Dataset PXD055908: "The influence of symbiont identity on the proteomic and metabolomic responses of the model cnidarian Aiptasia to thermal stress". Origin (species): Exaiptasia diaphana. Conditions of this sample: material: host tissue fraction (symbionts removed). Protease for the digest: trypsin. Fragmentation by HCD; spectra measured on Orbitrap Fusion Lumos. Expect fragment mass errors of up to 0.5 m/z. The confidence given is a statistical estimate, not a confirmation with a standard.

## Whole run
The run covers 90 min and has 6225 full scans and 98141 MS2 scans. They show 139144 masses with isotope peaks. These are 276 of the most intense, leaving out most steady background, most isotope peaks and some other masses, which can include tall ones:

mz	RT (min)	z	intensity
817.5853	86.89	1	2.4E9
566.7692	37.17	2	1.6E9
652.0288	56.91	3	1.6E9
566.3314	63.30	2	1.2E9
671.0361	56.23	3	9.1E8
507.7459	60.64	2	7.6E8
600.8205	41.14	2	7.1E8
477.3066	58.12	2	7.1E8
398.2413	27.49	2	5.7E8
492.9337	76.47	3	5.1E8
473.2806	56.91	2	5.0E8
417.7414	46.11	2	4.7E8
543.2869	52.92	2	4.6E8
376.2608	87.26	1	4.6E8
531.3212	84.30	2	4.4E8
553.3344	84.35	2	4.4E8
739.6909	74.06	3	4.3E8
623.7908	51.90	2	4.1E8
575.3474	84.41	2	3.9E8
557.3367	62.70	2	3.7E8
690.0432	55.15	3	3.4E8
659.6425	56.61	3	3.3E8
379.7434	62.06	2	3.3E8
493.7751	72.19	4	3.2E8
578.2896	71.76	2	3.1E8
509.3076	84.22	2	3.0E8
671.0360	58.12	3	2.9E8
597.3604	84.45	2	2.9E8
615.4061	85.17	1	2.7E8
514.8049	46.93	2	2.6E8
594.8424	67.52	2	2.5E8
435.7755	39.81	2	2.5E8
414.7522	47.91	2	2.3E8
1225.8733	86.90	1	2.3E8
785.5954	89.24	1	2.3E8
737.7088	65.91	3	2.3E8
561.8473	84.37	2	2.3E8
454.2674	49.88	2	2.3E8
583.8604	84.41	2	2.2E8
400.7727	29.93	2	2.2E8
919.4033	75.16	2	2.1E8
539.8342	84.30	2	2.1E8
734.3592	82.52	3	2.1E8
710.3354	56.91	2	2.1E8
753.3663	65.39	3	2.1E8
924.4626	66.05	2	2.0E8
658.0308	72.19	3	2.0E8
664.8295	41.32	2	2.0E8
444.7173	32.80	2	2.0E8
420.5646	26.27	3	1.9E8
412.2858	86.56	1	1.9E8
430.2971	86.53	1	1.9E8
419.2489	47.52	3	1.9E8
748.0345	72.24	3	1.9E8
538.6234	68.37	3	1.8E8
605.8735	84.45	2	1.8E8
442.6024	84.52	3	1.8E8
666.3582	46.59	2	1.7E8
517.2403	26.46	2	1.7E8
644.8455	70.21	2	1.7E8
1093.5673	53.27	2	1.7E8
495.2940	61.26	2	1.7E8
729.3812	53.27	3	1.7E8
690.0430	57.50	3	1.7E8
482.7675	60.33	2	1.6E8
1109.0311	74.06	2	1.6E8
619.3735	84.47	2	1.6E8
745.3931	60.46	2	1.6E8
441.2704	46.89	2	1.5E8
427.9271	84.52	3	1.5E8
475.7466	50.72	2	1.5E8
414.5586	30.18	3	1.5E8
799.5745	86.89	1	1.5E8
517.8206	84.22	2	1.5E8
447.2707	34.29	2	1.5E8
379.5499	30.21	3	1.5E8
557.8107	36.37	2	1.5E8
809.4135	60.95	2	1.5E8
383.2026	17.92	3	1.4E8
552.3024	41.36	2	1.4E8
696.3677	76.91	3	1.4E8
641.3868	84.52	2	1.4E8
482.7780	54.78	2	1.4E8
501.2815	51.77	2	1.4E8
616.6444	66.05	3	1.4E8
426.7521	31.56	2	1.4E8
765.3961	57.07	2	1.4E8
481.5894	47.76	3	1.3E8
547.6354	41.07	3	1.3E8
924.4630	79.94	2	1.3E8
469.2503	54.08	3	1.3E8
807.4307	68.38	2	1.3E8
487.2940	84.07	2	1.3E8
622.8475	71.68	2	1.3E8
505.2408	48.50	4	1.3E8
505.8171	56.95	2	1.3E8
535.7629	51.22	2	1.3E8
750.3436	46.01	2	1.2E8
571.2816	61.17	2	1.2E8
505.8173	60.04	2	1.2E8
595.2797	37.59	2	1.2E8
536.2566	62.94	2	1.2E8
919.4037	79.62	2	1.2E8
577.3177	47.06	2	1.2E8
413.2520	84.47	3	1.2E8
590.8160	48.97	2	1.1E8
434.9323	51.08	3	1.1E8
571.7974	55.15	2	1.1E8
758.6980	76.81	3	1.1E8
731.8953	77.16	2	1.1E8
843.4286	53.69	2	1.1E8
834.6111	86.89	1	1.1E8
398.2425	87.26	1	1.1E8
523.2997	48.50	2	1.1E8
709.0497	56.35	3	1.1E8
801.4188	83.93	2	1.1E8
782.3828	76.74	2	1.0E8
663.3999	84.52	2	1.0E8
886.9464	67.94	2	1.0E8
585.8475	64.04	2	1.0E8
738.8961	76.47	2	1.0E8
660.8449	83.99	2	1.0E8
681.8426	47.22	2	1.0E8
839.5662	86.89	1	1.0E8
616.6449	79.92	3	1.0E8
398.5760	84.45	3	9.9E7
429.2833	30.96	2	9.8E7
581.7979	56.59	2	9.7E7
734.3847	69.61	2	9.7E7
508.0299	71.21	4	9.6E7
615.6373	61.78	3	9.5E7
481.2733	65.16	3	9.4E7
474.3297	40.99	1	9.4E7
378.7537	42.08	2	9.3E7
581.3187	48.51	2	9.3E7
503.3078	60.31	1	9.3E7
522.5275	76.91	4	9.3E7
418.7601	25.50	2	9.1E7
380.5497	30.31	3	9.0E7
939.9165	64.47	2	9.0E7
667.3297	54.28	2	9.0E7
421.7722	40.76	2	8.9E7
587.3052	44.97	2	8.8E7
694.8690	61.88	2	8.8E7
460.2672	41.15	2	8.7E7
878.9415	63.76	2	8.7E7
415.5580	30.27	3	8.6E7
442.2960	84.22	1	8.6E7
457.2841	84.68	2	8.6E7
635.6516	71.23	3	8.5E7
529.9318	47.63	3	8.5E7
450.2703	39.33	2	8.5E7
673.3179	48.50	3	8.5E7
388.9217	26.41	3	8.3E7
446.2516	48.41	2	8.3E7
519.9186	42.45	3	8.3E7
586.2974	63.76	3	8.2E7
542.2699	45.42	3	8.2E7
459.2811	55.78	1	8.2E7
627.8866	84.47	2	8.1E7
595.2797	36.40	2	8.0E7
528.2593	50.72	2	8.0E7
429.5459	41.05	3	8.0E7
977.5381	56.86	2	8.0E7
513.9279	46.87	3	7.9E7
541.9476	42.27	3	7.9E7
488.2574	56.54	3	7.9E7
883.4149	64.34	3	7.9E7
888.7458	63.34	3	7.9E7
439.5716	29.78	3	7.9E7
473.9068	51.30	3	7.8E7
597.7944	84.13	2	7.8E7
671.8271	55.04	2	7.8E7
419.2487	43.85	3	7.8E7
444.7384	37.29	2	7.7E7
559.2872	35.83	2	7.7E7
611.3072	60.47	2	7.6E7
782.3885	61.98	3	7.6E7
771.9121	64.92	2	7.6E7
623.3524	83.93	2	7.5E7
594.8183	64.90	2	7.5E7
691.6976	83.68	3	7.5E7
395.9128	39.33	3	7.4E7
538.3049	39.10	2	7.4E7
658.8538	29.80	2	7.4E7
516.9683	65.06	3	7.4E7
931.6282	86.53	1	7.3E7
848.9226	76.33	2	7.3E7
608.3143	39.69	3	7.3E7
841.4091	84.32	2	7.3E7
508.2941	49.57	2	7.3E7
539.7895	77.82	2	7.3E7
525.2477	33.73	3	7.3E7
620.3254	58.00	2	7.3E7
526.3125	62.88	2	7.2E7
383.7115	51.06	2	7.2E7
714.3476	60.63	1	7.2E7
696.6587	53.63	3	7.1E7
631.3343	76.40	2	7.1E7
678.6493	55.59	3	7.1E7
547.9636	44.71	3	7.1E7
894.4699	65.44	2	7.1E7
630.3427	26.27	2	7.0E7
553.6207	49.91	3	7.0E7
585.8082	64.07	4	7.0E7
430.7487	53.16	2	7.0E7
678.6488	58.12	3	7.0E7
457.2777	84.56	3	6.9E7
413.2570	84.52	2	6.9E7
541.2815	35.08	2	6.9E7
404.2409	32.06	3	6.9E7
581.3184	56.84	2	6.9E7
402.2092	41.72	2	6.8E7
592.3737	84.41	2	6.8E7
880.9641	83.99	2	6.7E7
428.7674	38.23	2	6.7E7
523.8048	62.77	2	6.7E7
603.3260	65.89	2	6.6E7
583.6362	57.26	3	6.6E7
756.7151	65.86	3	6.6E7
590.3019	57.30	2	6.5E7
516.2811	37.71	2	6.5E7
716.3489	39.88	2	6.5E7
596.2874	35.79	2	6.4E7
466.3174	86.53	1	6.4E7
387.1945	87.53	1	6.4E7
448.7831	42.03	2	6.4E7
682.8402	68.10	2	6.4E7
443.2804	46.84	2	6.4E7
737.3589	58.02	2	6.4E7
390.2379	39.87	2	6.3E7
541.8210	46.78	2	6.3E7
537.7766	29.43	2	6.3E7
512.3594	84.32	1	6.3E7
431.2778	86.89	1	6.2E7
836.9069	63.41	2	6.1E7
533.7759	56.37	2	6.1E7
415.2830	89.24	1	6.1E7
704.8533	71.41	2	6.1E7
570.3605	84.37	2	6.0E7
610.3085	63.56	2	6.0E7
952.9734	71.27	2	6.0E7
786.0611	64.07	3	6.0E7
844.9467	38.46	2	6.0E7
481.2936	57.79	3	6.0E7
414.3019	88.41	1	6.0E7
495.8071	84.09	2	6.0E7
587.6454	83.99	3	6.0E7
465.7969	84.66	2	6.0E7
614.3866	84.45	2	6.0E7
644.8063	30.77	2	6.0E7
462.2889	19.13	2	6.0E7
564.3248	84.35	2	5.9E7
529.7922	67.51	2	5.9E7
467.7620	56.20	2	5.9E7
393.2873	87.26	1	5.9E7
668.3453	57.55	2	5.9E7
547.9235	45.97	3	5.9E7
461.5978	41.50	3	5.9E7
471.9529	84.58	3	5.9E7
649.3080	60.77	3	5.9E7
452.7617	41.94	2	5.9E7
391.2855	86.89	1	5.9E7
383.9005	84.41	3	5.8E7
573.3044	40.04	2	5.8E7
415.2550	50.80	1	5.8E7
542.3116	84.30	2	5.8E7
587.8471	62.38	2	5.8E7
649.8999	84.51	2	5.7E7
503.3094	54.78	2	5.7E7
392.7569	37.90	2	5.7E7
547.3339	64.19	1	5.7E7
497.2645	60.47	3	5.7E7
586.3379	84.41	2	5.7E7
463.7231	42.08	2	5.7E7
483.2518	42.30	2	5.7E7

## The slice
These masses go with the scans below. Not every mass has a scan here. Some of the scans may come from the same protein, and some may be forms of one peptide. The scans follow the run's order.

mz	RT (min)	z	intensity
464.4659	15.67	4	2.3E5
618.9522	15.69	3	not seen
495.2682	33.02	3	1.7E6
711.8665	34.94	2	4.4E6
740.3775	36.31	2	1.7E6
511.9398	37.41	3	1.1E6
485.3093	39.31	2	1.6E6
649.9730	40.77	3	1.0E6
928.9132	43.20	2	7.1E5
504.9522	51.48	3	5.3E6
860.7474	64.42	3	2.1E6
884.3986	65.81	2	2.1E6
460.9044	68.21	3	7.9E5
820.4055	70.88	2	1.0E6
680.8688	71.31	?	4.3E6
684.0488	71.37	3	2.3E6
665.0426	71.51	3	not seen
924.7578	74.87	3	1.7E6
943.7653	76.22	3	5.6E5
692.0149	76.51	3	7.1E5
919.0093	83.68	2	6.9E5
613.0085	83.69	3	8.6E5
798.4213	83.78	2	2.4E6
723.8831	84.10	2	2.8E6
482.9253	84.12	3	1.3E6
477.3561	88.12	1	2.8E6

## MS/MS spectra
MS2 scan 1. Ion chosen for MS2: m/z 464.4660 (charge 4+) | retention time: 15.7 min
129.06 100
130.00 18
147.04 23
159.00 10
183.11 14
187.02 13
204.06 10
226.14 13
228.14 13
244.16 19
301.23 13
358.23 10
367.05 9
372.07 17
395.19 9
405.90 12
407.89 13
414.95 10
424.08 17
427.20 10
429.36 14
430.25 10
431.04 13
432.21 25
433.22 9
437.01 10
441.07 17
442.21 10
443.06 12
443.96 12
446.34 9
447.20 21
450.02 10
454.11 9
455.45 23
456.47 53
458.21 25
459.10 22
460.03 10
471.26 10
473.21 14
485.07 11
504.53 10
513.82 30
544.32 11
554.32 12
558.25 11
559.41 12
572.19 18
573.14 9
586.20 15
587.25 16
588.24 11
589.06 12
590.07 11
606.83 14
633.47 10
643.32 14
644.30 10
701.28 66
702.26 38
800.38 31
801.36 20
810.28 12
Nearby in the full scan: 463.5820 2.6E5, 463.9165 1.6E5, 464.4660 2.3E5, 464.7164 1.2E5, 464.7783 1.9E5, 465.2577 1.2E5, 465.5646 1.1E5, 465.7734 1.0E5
Fragment ions: 129.06 y1-H2O | 513.82 y10²⁺ | 147.04 y1 | 572.19 b5 | 441.07 b4-H2O | 372.07 b3 | 606.83 y12²⁺ | 643.32 b6 | 187.02 y2-NH3 or b3²⁺ | 810.28 y8 | 485.07 y5 | 204.06 y2
Possible peptides:
#1 YHASLAGESESTHSGHGK [high, 99%]

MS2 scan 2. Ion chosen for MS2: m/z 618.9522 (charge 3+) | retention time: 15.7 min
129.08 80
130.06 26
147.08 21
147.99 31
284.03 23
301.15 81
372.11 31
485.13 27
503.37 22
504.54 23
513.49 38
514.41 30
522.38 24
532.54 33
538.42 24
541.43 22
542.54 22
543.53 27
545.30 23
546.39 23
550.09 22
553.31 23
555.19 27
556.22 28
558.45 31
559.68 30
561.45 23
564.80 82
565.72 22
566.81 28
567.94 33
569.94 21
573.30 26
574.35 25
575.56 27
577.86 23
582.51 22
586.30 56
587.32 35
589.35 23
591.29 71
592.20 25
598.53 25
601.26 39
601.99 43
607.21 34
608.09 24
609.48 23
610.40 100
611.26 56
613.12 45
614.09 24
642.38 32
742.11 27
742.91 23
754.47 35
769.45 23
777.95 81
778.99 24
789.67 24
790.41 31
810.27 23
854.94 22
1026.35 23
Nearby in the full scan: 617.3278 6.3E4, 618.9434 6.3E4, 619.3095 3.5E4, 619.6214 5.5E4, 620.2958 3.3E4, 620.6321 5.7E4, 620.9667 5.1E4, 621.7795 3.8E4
Same neutral mass as scan 1, at another charge and at about the same time. Recurring here: that scan's b3, y1, y5, y8 and y12²⁺.
Fragment ions: 564.80 y17³⁺ | 301.15 b2 | 777.95 y16²⁺ | 129.08 y1-H2O | 613.12 parent-H2O³⁺ | 607.21 y12²⁺ | 642.38 y13²⁺ | 372.11 b3 | 566.81 b11²⁺ | 485.13 y5 | 1026.35 y10 | 810.27 y8 | 854.94 b17²⁺ | 147.08 y1
Possible peptides:
#1 YHASLAGESESTHSGHGK [high, 98%]

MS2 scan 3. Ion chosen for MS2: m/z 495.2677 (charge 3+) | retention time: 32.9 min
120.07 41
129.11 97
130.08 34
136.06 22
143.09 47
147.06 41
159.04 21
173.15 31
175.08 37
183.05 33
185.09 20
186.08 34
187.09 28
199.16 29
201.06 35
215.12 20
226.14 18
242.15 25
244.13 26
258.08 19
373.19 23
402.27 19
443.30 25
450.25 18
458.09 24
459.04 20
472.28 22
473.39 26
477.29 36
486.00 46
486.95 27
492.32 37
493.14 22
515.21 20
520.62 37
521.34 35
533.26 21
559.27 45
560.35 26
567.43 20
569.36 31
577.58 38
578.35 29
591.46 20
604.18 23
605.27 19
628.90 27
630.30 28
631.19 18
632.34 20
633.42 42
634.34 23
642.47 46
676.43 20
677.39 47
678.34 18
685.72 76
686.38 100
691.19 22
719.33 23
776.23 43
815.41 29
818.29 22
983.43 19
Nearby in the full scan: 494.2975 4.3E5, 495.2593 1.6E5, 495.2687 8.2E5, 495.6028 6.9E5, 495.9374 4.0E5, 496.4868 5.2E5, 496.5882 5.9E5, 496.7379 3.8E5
Fragment ions: 685.72 y13²⁺ | 642.47 y12²⁺ | 577.58 y11²⁺ | 175.08 y1 | 520.62 y10²⁺ | 492.32 y9²⁺ | 201.06 b2 | 173.15 a2 | 815.41 y7 | 630.30 y5 | 533.26 b11-H2O²⁺ | 515.21 y4 | 983.43 y9
Possible peptides:
#1 ISENGPAGKDNILR [high, 99%]

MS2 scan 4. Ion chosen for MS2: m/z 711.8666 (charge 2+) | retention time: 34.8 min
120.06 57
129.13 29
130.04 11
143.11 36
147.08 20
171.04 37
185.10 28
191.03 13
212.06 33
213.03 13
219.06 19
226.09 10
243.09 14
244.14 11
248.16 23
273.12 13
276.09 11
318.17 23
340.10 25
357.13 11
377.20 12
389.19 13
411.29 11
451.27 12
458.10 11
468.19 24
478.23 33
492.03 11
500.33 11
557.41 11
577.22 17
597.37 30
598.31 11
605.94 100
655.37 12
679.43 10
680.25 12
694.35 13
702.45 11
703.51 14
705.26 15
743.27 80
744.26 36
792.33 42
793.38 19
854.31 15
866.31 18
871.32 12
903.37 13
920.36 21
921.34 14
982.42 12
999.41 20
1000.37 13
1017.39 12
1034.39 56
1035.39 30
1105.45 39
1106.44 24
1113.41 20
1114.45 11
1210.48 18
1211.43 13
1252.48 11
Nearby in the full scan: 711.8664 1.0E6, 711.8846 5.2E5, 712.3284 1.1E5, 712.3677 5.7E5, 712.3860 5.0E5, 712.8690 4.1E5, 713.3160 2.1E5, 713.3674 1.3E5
Fragment ions: 120.06 immonium F | 1034.39 y9 | 792.33 y7 | 1105.45 y10 | 171.04 b2 | 143.11 a2 | 478.23 y4 | 1035.39 y9 isotope | 129.13 y1-H2O | 1106.44 y10 isotope | 248.16 y2 | 318.17 b3 | 920.36 y8 | 147.08 y1 | 793.38 y7 isotope | 577.22 y5 | 705.26 y6 | 921.34 y8 isotope | 389.19 b4 | 903.37 y8-NH3 | 377.20 y3 | 1017.39 y9-NH3 | 1252.48 y11
Possible peptides:
#1 VAFANQSQVTETK [high, 99%]

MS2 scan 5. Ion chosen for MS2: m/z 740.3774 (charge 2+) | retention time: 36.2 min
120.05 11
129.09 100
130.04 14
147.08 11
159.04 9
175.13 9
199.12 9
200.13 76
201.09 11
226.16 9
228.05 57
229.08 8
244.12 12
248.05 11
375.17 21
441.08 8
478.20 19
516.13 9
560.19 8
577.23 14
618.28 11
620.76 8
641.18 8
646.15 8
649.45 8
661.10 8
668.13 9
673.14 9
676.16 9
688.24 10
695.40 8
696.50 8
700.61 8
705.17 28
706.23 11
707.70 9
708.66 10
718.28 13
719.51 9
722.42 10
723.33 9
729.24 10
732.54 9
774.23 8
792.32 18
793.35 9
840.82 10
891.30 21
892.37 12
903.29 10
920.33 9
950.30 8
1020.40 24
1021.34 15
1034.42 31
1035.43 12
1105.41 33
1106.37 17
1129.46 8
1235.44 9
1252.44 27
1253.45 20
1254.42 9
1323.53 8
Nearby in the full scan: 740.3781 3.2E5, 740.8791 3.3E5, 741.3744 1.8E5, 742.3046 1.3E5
Against scan 4, the neutral mass is about 57.02 Da heavier. Shared peaks include scan 4's y4, y5, y6, y7, y8, y9, y10 and y11. Shifted by that mass: scan 4's b2 to 228.05, b3 to 375.17.
Fragment ions: 129.09 a1 | 200.13 a2 | 228.05 b2 | 1105.41 y10 | 1034.42 y9 | 705.17 y6 | 1252.44 y11 | 375.17 b3 | 1253.45 y11 isotope | 478.20 y4 | 792.32 y7 | 1106.37 y10 isotope | 577.23 y5 | 1035.43 y9 isotope | 147.08 y1 | 706.23 y6 isotope | 248.05 y2 | 120.05 immonium F | 688.24 b6 | 903.29 b8 | 920.33 y8 | 793.35 y7 isotope | 1323.53 y12
Possible peptides:
#1 (+57.02)-VAFANQSQVTETK [fairly high, 85%]

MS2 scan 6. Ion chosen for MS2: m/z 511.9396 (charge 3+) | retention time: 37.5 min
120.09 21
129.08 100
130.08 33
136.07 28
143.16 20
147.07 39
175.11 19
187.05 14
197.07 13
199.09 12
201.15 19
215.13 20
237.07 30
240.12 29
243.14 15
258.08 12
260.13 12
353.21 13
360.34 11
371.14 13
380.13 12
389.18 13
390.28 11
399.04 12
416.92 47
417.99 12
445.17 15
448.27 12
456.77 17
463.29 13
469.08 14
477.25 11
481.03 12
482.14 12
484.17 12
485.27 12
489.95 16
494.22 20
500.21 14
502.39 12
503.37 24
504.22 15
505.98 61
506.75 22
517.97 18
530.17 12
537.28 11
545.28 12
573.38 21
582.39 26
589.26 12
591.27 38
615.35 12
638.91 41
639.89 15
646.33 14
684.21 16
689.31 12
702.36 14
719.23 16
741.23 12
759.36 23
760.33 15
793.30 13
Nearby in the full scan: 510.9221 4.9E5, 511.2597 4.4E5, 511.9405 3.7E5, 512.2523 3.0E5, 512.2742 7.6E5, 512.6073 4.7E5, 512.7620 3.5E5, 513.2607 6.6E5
Fragment ions: 129.08 y1-H2O | 505.98 parent-H2O³⁺ | 416.92 y7²⁺ | 638.91 y11²⁺ | 147.07 y1 | 591.27 y5 | 240.12 b2-H2O | 582.39 y10²⁺ | 517.97 y9²⁺ | 500.21 b4 | 702.36 b6 | 389.18 y3 | 371.14 b3 or y3-H2O | 353.21 b3-H2O | 258.08 b2 or y2-H2O | 360.34 y6²⁺
Possible peptides:
#1 EKIESDLKSDLEK [high, 99%]

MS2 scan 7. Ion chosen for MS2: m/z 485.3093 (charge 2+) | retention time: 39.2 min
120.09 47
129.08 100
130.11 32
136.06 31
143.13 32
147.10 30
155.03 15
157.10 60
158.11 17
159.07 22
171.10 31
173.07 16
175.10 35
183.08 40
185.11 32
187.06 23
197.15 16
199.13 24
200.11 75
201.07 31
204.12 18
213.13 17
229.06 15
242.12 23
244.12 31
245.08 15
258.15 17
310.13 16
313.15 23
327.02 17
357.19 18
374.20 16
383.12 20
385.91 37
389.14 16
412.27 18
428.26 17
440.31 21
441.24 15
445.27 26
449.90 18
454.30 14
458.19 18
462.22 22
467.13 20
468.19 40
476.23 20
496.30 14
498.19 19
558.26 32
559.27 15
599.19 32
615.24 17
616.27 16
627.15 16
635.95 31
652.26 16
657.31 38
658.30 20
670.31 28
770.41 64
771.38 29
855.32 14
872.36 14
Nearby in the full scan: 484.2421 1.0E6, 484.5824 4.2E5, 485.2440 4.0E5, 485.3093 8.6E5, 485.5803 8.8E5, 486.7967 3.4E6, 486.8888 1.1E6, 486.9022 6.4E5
Fragment ions: 129.08 y1-H2O | 200.11 b2 | 770.41 y7 | 183.08 b2-NH3 | 657.31 y6 | 385.91 y7²⁺ | 558.26 y5 | 147.10 y1 | 771.38 y7 isotope | 445.27 y4 | 313.15 b3 | 658.30 y6 isotope | 476.23 parent-H2O²⁺ | 412.27 b4 | 449.90 y8²⁺ | 357.19 y3-NH3 | 374.20 y3 | 559.27 y5 isotope | 229.06 y2-NH3
Possible peptides:
#1 AQIVIAQVK [high, 99%]

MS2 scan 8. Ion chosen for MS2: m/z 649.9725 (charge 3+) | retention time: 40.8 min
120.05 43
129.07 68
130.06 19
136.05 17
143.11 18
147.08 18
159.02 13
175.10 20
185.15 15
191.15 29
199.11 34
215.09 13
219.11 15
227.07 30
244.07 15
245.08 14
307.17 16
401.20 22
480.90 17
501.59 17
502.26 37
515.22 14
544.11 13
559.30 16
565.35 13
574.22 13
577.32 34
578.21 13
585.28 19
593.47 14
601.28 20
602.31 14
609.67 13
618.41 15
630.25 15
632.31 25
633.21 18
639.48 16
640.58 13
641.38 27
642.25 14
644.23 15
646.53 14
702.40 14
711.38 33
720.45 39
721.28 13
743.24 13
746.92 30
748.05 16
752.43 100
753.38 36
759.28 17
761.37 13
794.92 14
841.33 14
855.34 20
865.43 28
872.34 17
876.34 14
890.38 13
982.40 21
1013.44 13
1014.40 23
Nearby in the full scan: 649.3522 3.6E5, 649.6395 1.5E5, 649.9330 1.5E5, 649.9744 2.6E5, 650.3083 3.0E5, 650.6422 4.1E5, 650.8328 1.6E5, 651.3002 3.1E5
Fragment ions: 752.43 y12²⁺ | 120.05 immonium F | 502.26 y12³⁺ | 577.32 y14³⁺ | 191.15 a2 | 865.43 y14²⁺ | 401.20 y3 | 175.10 y1 | 759.28 y6 | 501.59 y8²⁺ | 872.34 y7 | 639.48 y10²⁺ | 219.11 b2 | 630.25 y5 | 644.23 parent-H2O³⁺
Possible peptides:
#1 FAPEPEM(+15.99)EEIETKPER [high, 98%]

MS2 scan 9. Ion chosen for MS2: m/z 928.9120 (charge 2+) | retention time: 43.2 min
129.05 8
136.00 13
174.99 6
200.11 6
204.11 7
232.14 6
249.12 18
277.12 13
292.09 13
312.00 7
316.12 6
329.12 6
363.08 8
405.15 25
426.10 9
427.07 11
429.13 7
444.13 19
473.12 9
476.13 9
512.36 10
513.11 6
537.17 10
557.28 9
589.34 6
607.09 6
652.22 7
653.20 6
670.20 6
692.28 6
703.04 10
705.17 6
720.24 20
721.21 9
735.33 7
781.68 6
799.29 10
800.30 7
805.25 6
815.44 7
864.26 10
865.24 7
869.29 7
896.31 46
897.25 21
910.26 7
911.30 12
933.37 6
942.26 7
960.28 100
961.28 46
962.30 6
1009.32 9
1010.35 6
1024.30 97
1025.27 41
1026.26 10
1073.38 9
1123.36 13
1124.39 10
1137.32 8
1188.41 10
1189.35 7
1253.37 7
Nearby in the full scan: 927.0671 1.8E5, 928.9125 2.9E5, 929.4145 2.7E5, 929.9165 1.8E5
Fragment ions: 1024.30 y9 | 1025.27 y9 isotope | 405.15 b3 | 720.24 b6 | 249.12 a2 | 277.12 b2 | 136.00 immonium Y | 1188.41 b10-NH3 | 799.29 y7 | 537.17 y5 | 721.21 b6 isotope | 476.13 b4 | 1137.32 y10 | 910.26 y8-NH3 | 652.22 y6 | 1189.35 b10-NH3 isotope | 815.44 b7-H2O | 692.28 a6 | 232.14 y2 | 805.25 a7 | 174.99 y1
Possible peptides:
#1 IYQAEDIPQM(+15.99)DTGM(+15.99)GR [high, 99%]

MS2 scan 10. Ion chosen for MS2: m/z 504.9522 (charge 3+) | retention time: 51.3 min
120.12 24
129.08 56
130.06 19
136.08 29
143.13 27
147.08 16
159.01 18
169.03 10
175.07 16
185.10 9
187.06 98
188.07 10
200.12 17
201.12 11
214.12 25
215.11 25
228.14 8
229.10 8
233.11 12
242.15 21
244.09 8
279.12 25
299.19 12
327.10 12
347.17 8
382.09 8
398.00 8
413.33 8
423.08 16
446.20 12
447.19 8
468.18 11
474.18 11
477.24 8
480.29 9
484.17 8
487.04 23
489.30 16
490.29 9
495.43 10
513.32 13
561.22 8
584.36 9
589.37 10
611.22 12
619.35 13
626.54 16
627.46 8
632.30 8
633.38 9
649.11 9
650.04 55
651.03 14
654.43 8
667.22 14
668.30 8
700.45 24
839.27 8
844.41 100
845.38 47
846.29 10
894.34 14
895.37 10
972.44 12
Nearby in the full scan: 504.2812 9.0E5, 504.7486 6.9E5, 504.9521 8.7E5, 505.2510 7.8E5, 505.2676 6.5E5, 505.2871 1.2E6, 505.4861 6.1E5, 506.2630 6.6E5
Fragment ions: 844.41 y8 | 187.06 a2 | 650.04 y13²⁺ | 845.38 y8 isotope | 215.11 b2 | 487.04 y9²⁺ | 423.08 y8²⁺ | 175.07 y1 | 972.44 y9 | 446.20 y4 | 561.22 y5 | 228.14 y2-H2O | 244.09 a3 | 347.17 y3
Possible peptides:
#1 DVGGVLKPSVDVTAR [high, 99%]

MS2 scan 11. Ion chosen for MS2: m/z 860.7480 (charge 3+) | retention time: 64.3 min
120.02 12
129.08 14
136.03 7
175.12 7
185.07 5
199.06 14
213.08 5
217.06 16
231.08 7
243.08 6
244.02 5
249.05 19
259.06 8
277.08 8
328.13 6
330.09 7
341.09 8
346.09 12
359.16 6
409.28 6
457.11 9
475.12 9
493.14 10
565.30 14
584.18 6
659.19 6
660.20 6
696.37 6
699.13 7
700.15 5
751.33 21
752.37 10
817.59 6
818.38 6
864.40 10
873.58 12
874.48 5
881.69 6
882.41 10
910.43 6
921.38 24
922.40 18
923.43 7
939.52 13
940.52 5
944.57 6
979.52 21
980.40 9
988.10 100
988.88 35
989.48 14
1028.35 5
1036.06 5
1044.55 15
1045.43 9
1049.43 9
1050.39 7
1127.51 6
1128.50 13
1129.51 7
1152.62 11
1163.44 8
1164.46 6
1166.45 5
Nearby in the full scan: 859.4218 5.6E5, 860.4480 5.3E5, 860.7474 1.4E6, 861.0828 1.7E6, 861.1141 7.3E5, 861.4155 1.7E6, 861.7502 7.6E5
Fragment ions: 988.10 y18²⁺ | 921.38 y9 | 751.33 y7 | 249.05 a2 | 922.40 y9 isotope | 1044.55 y19²⁺ | 565.30 y5 | 939.52 y17²⁺ | 120.02 immonium F | 346.09 b3-H2O | 1152.62 y21²⁺ | 882.41 y16²⁺ | 752.37 y7 isotope | 493.14 b4 | 864.40 y8 | 475.12 b4-H2O | 1049.43 y10 | 1163.44 y11 | 259.06 b2-H2O | 277.08 b2 | 175.12 y1 | 136.03 immonium Y | 1050.39 y10 isotope | 1164.46 y11 isotope | 409.28 y3 | 696.37 y13²⁺
Possible peptides:
#1 EFSELPDQNEDLNKGIGEGVAYR [high, 99%]

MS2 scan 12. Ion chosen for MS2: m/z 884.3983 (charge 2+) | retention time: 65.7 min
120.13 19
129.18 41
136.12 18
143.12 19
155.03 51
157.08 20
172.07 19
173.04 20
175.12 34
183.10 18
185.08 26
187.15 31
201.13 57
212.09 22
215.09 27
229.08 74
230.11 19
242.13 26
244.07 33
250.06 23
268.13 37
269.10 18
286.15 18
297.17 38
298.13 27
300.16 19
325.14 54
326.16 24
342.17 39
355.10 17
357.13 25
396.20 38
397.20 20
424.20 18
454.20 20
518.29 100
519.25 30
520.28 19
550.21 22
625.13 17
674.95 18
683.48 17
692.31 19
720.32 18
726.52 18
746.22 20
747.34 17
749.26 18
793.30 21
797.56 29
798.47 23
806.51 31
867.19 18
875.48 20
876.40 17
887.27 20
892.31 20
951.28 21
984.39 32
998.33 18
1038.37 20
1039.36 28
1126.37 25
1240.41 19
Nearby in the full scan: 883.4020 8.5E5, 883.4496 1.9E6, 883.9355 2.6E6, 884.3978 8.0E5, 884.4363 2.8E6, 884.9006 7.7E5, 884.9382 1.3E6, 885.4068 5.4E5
Fragment ions: 518.29 y4 | 229.08 b2 | 201.13 a2 | 342.17 b3 | 175.12 y1 | 519.25 y4 isotope | 951.28 y8 | 1038.37 y9 | 875.48 parent-H2O²⁺ | 157.08 y1-H2O | 120.13 immonium F
Possible peptides:
#1 DLIASDDSGM(+15.99)NDPFVR [fairly high, 90%]

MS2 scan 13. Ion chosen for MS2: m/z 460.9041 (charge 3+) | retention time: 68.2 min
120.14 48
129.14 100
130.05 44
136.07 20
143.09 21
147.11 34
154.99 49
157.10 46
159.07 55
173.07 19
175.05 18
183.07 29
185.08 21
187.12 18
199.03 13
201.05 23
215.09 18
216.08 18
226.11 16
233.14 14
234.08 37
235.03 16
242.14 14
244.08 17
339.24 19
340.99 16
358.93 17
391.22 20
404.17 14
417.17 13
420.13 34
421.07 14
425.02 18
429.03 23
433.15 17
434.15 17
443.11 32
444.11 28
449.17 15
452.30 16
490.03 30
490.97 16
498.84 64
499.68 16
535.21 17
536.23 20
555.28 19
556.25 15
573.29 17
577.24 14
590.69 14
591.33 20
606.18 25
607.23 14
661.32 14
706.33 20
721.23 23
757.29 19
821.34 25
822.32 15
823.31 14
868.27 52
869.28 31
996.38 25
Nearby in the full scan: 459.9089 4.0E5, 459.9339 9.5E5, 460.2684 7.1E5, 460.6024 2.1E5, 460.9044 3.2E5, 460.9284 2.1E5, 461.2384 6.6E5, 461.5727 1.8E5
Fragment ions: 498.84 y7²⁺ | 159.07 immonium W | 868.27 y6 | 120.14 immonium F | 234.08 y2 | 147.11 y1 | 420.13 y3 | 869.28 y6 isotope | 996.38 y7 | 606.18 y4 | 721.23 y5 | 201.05 b2 | 173.07 a2 | 555.28 y8²⁺ | 757.29 b7-H2O | 216.08 y2-H2O | 244.08 a3 | 590.69 y9²⁺
Possible peptides:
#1 EAAIKFDWWSK [high, 99%]

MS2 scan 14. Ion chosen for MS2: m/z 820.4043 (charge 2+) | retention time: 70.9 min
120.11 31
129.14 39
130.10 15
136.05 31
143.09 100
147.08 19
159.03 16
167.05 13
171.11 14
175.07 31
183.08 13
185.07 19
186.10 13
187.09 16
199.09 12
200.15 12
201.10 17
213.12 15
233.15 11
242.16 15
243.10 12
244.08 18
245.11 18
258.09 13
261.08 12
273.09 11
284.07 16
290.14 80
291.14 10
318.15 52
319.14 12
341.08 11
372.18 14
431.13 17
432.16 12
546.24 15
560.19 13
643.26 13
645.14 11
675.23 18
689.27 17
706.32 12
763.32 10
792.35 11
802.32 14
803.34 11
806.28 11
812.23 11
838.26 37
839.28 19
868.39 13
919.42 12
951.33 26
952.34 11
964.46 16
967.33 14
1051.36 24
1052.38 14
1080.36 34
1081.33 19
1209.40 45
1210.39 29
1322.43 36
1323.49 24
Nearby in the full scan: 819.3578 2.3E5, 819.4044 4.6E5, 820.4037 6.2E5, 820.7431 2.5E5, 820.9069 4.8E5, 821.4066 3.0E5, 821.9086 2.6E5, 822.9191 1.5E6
Fragment ions: 143.09 a1 | 290.14 y2 or a2 | 318.15 b2 | 1209.40 y9 | 838.26 y6 | 1322.43 y10 | 1080.36 y8 | 175.07 y1 | 136.05 immonium Y | 120.11 immonium F | 1210.39 y9 isotope | 951.33 y7 | 1323.49 y10 isotope | 1081.33 y8 isotope | 839.28 y6 isotope | 675.23 y5 | 431.13 b3 | 689.27 b5 | 546.24 y4 | 802.32 b6 | 171.11 b1 | 560.19 b4 | 952.34 y7 isotope
Possible peptides:
#1 (+57.02)-IFIEEIYEQQDR [fairly high, 90%]

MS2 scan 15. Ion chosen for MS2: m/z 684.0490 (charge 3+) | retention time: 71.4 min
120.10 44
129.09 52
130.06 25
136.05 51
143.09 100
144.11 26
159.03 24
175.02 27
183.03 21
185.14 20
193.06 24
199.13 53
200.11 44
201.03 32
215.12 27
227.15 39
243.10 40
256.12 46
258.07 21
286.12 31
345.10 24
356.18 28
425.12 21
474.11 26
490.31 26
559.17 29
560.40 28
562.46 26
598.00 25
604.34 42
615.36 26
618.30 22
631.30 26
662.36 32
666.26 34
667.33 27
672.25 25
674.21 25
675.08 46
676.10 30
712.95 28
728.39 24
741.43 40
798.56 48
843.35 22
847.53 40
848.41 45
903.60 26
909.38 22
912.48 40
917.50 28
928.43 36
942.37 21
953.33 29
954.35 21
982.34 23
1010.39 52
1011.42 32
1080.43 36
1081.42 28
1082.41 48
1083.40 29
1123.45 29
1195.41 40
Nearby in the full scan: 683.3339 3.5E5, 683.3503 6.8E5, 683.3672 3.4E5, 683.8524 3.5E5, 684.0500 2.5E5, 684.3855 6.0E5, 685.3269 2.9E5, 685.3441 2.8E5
Fragment ions: 199.13 a2 | 1010.39 y9 | 798.56 y15²⁺ | 256.12 y2-H2O | 848.41 y16²⁺ | 912.48 y17²⁺ | 741.43 y14²⁺ | 227.15 b2 | 1011.42 y9 isotope | 662.36 y12²⁺ | 953.33 y8 | 1123.45 y10 | 712.95 y13²⁺ | 356.18 b3 | 175.02 y1 | 474.11 y4 | 903.60 y17-H2O²⁺ | 562.46 y10²⁺ | 345.10 y3 | 954.35 y8 isotope
Possible peptides:
#1 ILEVNGTSLLGATH(+57.02)LEAVR [medium, 65%]

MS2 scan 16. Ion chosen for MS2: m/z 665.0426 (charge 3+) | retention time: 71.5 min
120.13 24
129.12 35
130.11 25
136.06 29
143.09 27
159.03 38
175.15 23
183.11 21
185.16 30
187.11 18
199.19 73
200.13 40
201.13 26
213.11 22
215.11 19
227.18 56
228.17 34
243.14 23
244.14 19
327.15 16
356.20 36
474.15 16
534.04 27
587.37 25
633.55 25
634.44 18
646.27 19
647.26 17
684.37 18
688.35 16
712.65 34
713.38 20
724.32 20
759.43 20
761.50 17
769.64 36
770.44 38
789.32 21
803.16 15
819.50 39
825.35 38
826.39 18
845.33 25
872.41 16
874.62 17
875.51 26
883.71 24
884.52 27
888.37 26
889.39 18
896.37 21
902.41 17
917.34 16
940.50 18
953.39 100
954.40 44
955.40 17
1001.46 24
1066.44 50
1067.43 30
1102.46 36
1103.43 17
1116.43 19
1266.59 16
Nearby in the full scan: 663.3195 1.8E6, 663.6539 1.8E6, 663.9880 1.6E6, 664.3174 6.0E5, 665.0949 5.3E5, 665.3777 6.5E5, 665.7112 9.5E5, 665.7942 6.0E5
Fragment ions: 953.39 y9 | 199.19 a2 | 227.18 b2 | 1066.44 y10 | 954.40 y9 isotope | 819.50 y16²⁺ | 825.35 y7 | 769.64 y15²⁺ | 356.20 b3 | 712.65 y14²⁺ | 1067.43 y10 isotope | 534.04 y10²⁺ | 587.37 y5 | 883.71 y17²⁺ | 175.15 y1 | 896.37 y8 | 724.32 y6 | 826.39 y7 isotope | 940.50 y18²⁺ | 684.37 y13²⁺ | 474.15 y4 | 1266.59 y12 | 327.15 y3-H2O
Possible peptides:
#1 ILEVNGTSLLGATHLEAVR [high, 99%]

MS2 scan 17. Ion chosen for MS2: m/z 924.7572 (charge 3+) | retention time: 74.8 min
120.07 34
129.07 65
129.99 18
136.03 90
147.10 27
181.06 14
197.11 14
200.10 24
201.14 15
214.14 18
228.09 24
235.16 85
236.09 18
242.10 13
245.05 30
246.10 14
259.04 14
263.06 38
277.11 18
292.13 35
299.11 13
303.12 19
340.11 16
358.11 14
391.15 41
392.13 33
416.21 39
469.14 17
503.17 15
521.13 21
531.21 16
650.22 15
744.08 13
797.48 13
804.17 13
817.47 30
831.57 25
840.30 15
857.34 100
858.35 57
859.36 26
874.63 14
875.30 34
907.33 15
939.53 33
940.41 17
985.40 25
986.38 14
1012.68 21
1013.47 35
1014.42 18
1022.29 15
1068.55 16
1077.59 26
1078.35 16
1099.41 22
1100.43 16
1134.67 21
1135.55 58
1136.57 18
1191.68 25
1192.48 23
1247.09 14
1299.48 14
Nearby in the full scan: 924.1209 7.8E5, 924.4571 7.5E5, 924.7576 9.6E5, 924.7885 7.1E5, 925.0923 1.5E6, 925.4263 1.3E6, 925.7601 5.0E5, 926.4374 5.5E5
Fragment ions: 857.34 y8 | 136.03 immonium Y | 235.16 a2 | 129.07 y1-H2O | 858.35 y8 isotope | 391.15 b3 | 416.21 y4 | 263.06 b2 | 120.07 immonium F | 875.30 y15²⁺ | 939.53 y16²⁺ | 817.47 y14²⁺ | 245.05 b2-H2O | 147.10 y1 | 1077.59 y18²⁺ | 985.40 y9 | 1191.68 y20²⁺ | 228.09 y2-H2O | 1099.41 y10 | 303.12 y3 | 531.21 y5 | 1100.43 y10 isotope | 1068.55 y18-H2O²⁺ | 840.30 y8-NH3 | 986.38 y9 isotope | 246.10 y2 | 744.08 y13²⁺
Possible peptides:
#1 VYQLDEFEDFEEENKPNDDLGVK [high, 99%]

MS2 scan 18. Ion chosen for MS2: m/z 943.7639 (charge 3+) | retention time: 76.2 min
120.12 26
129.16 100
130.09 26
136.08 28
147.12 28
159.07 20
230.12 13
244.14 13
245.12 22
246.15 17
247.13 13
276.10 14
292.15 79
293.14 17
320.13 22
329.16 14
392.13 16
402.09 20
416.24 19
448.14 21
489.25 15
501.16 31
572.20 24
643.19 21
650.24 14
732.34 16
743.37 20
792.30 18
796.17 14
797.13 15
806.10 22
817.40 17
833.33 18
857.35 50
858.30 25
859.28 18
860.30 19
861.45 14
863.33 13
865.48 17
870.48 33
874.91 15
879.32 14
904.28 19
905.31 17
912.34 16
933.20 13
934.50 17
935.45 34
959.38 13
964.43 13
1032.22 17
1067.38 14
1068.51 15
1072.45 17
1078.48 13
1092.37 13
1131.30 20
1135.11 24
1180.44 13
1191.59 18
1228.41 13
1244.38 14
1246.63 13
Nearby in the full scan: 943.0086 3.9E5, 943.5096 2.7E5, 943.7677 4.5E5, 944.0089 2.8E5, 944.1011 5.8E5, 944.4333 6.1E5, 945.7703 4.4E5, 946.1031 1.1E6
Relative to scan 17, this peptide measures about 57.02 Da heavier. Shared peaks include scan 17's y1, y2, y4, y8, y14²⁺, y15²⁺ and y20²⁺. Shifted by that mass: scan 17's b2 to 320.13, b3 to 448.14.
Fragment ions: 129.16 a1 or y1-H2O | 292.15 a2 | 857.35 y8 | 935.45 b7-NH3 | 136.08 immonium Y | 147.12 y1 | 120.12 immonium F | 858.30 y8 isotope | 1135.11 y19²⁺ | 320.13 b2 | 448.14 b3 | 416.24 y4 | 792.30 b12-H2O²⁺ | 1191.59 y20²⁺ | 817.40 y14²⁺ | 246.15 y2 | 874.91 y15²⁺ | 1092.37 b17²⁺ | 1246.63 y21-H2O²⁺
Possible peptides:
#1 (+57.02)-VYQLDEFEDFEEENKPNDDLGVK [medium, 65%]

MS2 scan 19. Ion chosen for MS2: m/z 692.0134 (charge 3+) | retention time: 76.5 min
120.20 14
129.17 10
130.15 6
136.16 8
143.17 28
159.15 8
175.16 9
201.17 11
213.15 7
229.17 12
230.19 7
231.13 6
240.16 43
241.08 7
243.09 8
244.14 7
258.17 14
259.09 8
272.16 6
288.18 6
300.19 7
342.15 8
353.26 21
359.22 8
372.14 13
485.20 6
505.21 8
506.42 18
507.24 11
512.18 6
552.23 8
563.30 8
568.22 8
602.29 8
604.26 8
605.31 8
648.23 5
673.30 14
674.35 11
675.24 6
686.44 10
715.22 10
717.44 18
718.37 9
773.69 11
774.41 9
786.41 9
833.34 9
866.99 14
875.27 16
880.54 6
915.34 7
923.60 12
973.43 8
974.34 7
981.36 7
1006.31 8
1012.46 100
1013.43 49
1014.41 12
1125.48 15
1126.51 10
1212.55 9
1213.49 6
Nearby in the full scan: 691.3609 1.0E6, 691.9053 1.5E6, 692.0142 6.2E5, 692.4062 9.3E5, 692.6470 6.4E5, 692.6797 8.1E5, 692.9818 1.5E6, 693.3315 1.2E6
Fragment ions: 717.44 y12²⁺ | 866.99 y14²⁺ | 923.60 y15²⁺ | 229.17 b2 or y2-NH3 | 201.17 a2 | 773.69 y13²⁺ | 175.16 y1 | 1006.31 y8 | 342.15 b3 | 159.15 immonium W | 648.23 y5
Possible peptides:
#1 VELWLGLEKDQDDWTAR [high, 99%]

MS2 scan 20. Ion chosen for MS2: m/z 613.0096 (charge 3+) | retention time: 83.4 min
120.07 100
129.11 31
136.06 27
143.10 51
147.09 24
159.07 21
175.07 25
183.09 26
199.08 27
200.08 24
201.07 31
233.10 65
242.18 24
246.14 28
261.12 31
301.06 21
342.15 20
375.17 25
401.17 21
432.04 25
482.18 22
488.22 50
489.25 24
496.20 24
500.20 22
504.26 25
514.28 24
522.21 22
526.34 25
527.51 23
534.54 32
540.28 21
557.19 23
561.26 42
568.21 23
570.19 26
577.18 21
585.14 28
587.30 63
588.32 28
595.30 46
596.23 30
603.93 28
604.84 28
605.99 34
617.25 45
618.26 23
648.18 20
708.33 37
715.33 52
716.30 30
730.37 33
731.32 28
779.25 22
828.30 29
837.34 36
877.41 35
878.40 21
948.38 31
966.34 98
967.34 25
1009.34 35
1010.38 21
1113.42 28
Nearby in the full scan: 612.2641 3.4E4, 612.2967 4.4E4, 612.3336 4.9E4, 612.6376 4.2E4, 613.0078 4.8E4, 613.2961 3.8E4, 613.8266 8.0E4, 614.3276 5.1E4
Fragment ions: 587.30 y5 | 715.33 y6 | 488.22 y4 | 561.26 b6-H2O | 708.33 y13²⁺ | 1009.34 b10 | 716.30 y6 isotope | 828.30 y7 | 246.14 y2 | 588.32 y5 isotope | 183.09 a2 | 375.17 y3 | 504.26 b5-H2O | 175.07 y1 | 496.20 b10-H2O²⁺ | 522.21 b5 | 779.25 b8 | 1010.38 b10 isotope | 648.18 b7-H2O
Possible peptides:
#1 LPPDVGSLTELQVLEAR [high, 99%]

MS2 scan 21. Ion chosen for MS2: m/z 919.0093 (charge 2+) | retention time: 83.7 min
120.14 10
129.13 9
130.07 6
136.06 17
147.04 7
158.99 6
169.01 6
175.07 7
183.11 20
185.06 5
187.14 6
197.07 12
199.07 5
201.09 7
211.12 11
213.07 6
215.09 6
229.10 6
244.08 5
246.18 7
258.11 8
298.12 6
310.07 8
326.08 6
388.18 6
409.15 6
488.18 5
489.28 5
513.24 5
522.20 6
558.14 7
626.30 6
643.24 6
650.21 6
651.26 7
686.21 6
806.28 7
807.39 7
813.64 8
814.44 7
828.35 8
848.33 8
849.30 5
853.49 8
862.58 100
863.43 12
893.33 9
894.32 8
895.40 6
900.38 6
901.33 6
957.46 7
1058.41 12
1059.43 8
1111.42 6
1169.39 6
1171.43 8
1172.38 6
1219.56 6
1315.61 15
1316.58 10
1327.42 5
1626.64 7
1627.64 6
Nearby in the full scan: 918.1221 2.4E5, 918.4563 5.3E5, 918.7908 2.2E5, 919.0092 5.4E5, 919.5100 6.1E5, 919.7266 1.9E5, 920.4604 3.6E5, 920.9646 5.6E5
The same neutral mass as scan 20, in a different charge state and at about the same time. Recurring here: scan 20's b5, y1, y2, y4 and y7.
Fragment ions: 862.58 y16²⁺ | 183.11 a2 | 1315.61 y12 | 1058.41 y9 | 211.12 b2 | 1316.58 y12 isotope | 853.49 y16-H2O²⁺ | 828.35 y7 | 1059.43 y9 isotope | 1171.43 y10 | 175.07 y1 | 246.18 y2 | 1626.64 y15 | 957.46 y8 | 229.10 y2-NH3 | 522.20 b5 | 1172.38 y10 isotope | 1627.64 y15 isotope | 488.18 y4
Possible peptides:
#1 LPPDVGSLTELQVLEAR [high, 99%]

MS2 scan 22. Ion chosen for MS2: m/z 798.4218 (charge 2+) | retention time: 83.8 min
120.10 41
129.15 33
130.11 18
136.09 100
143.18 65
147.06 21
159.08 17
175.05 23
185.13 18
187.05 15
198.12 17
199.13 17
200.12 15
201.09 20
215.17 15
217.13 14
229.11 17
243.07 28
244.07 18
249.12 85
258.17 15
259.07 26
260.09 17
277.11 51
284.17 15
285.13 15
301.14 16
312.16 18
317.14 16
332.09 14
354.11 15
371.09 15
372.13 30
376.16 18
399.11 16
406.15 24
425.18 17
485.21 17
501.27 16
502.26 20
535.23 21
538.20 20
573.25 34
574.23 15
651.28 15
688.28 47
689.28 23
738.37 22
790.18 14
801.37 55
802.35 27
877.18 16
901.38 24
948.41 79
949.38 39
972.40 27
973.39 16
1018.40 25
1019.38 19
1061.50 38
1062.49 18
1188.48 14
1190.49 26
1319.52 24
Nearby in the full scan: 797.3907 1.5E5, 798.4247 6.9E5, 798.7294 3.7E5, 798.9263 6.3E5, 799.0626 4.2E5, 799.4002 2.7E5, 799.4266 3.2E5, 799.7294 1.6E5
Fragment ions: 249.12 a2 | 948.41 y8 | 801.37 y7 | 277.11 b2 | 688.28 y6 | 120.10 immonium F | 949.38 y8 isotope | 1061.50 y9 | 573.25 y5 | 129.15 y1-H2O | 243.07 y2-NH3 | 802.35 y7 isotope | 1190.49 y10 or b10-H2O | 259.07 b2-H2O | 1319.52 y11 or b11-NH3 | 406.15 b3 | 689.28 y6 isotope | 535.23 b4 | 147.06 y1 | 502.26 y4 | 1062.49 y9 isotope | 260.09 y2 | 485.21 y4-NH3 | 574.23 y5 isotope
Possible peptides:
#1 YLEELFLDANQIK [high, 99%]

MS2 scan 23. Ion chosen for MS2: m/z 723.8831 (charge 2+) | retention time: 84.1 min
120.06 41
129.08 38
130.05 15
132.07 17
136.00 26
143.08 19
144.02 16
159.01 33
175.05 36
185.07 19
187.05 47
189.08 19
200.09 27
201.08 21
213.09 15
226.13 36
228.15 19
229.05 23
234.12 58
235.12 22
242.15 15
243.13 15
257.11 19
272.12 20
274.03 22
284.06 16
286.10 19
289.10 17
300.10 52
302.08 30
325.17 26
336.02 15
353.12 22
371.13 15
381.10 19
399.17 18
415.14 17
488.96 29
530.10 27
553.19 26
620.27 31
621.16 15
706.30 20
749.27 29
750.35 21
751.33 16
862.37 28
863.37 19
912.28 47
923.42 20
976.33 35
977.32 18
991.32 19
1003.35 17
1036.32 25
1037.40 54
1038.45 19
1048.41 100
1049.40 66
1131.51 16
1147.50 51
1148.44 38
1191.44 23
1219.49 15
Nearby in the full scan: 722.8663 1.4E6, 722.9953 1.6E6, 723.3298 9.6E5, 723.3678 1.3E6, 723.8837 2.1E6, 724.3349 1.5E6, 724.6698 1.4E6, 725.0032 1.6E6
Fragment ions: 1048.41 y9 | 1049.40 y9 isotope | 300.10 b3 | 1147.50 y10 | 187.05 b2 | 120.06 immonium F | 1148.44 y10 isotope | 175.05 y1 | 159.01 a2 | 620.27 y5 | 749.27 y6 | 862.37 y7 | 272.12 a3 | 991.32 y8 | 381.10 b4-H2O | 863.37 y7 isotope | 286.10 y2-NH3 | 399.17 b4 | 621.16 y5 isotope | 371.13 a4
Possible peptides:
#1 DAIVGELEGFLQR [high, 99%]

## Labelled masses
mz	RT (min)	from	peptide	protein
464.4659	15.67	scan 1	YHASLAGESESTHSGHGK	C2 domain-containing protein (A0A913YG55)
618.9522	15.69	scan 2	YHASLAGESESTHSGHGK	C2 domain-containing protein (A0A913YG55)
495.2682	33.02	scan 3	ISENGPAGKDNILR	PDZ domain-containing protein (A0A913YDQ7)
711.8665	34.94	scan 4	VAFANQSQVTETK	C2 domain-containing protein (A0A913YG55)
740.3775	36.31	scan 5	(+57.02)-VAFANQSQVTETK	C2 domain-containing protein (A0A913YG55)
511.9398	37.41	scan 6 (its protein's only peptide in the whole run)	EKIESDLKSDLEK	Tetraspanin (A0A913YVM5) (rests on one peptide)
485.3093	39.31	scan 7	AQIVIAQVK	PDZ domain-containing protein (A0A913YDQ7)
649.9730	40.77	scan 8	FAPEPEM(+15.99)EEIETKPER	PDZ domain-containing protein (A0A913YDQ7)
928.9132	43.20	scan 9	IYQAEDIPQM(+15.99)DTGM(+15.99)GR	C2 domain-containing protein (A0A913YG55)
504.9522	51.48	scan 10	DVGGVLKPSVDVTAR	C2 domain-containing protein (A0A913YG55)
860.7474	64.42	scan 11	EFSELPDQNEDLNKGIGEGVAYR	C2 domain-containing protein (A0A913YG55)
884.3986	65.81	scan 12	DLIASDDSGM(+15.99)NDPFVR	C2 domain-containing protein (A0A913YG55)
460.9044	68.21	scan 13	EAAIKFDWWSK	C2 domain-containing protein (A0A913YG55)
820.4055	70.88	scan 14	(+57.02)-IFIEEIYEQQDR	C2 domain-containing protein (A0A913YG55)
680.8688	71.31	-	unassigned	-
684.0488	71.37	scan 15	ILEVNGTSLLGATH(+57.02)LEAVR (uncertain)	PDZ domain-containing protein (A0A913YDQ7), if the peptide is right
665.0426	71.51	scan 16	ILEVNGTSLLGATHLEAVR	PDZ domain-containing protein (A0A913YDQ7)
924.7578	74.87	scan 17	VYQLDEFEDFEEENKPNDDLGVK	C2 domain-containing protein (A0A913YG55)
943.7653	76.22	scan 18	(+57.02)-VYQLDEFEDFEEENKPNDDLGVK (uncertain)	C2 domain-containing protein (A0A913YG55), if the peptide is right
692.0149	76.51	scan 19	VELWLGLEKDQDDWTAR	C2 domain-containing protein (A0A913YG55)
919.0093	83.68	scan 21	LPPDVGSLTELQVLEAR	PDZ domain-containing protein (A0A913YDQ7)
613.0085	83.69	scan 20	LPPDVGSLTELQVLEAR	PDZ domain-containing protein (A0A913YDQ7)
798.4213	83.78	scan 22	YLEELFLDANQIK	PDZ domain-containing protein (A0A913YDQ7)
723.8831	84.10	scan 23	DAIVGELEGFLQR	C2 domain-containing protein (A0A913YG55)
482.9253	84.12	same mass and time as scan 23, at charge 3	DAIVGELEGFLQR	C2 domain-containing protein (A0A913YG55)
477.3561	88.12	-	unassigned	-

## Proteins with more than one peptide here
- Scans 1, 2, 4, 5, 9, 10, 11, 12, 13, 14, 17, 19 and 23: 11 peptides of C2 domain-containing protein (A0A913YG55). These scans cover residues 99-114, 233-255, 505-517, 596-612, 690-701, 894-922, 1279-1307, 1575-1597 and 1644-1658 of its 1926 residues. Scan 18 may belong here too.
- Scans 3, 7, 8, 16, 20, 21 and 22: 6 peptides of PDZ domain-containing protein (A0A913YDQ7). These scans cover residues 37-49, 143-159, 711-724, 821-836, 1887-1905 and 2093-2101 of its 2143 residues. Scan 15 may belong here too.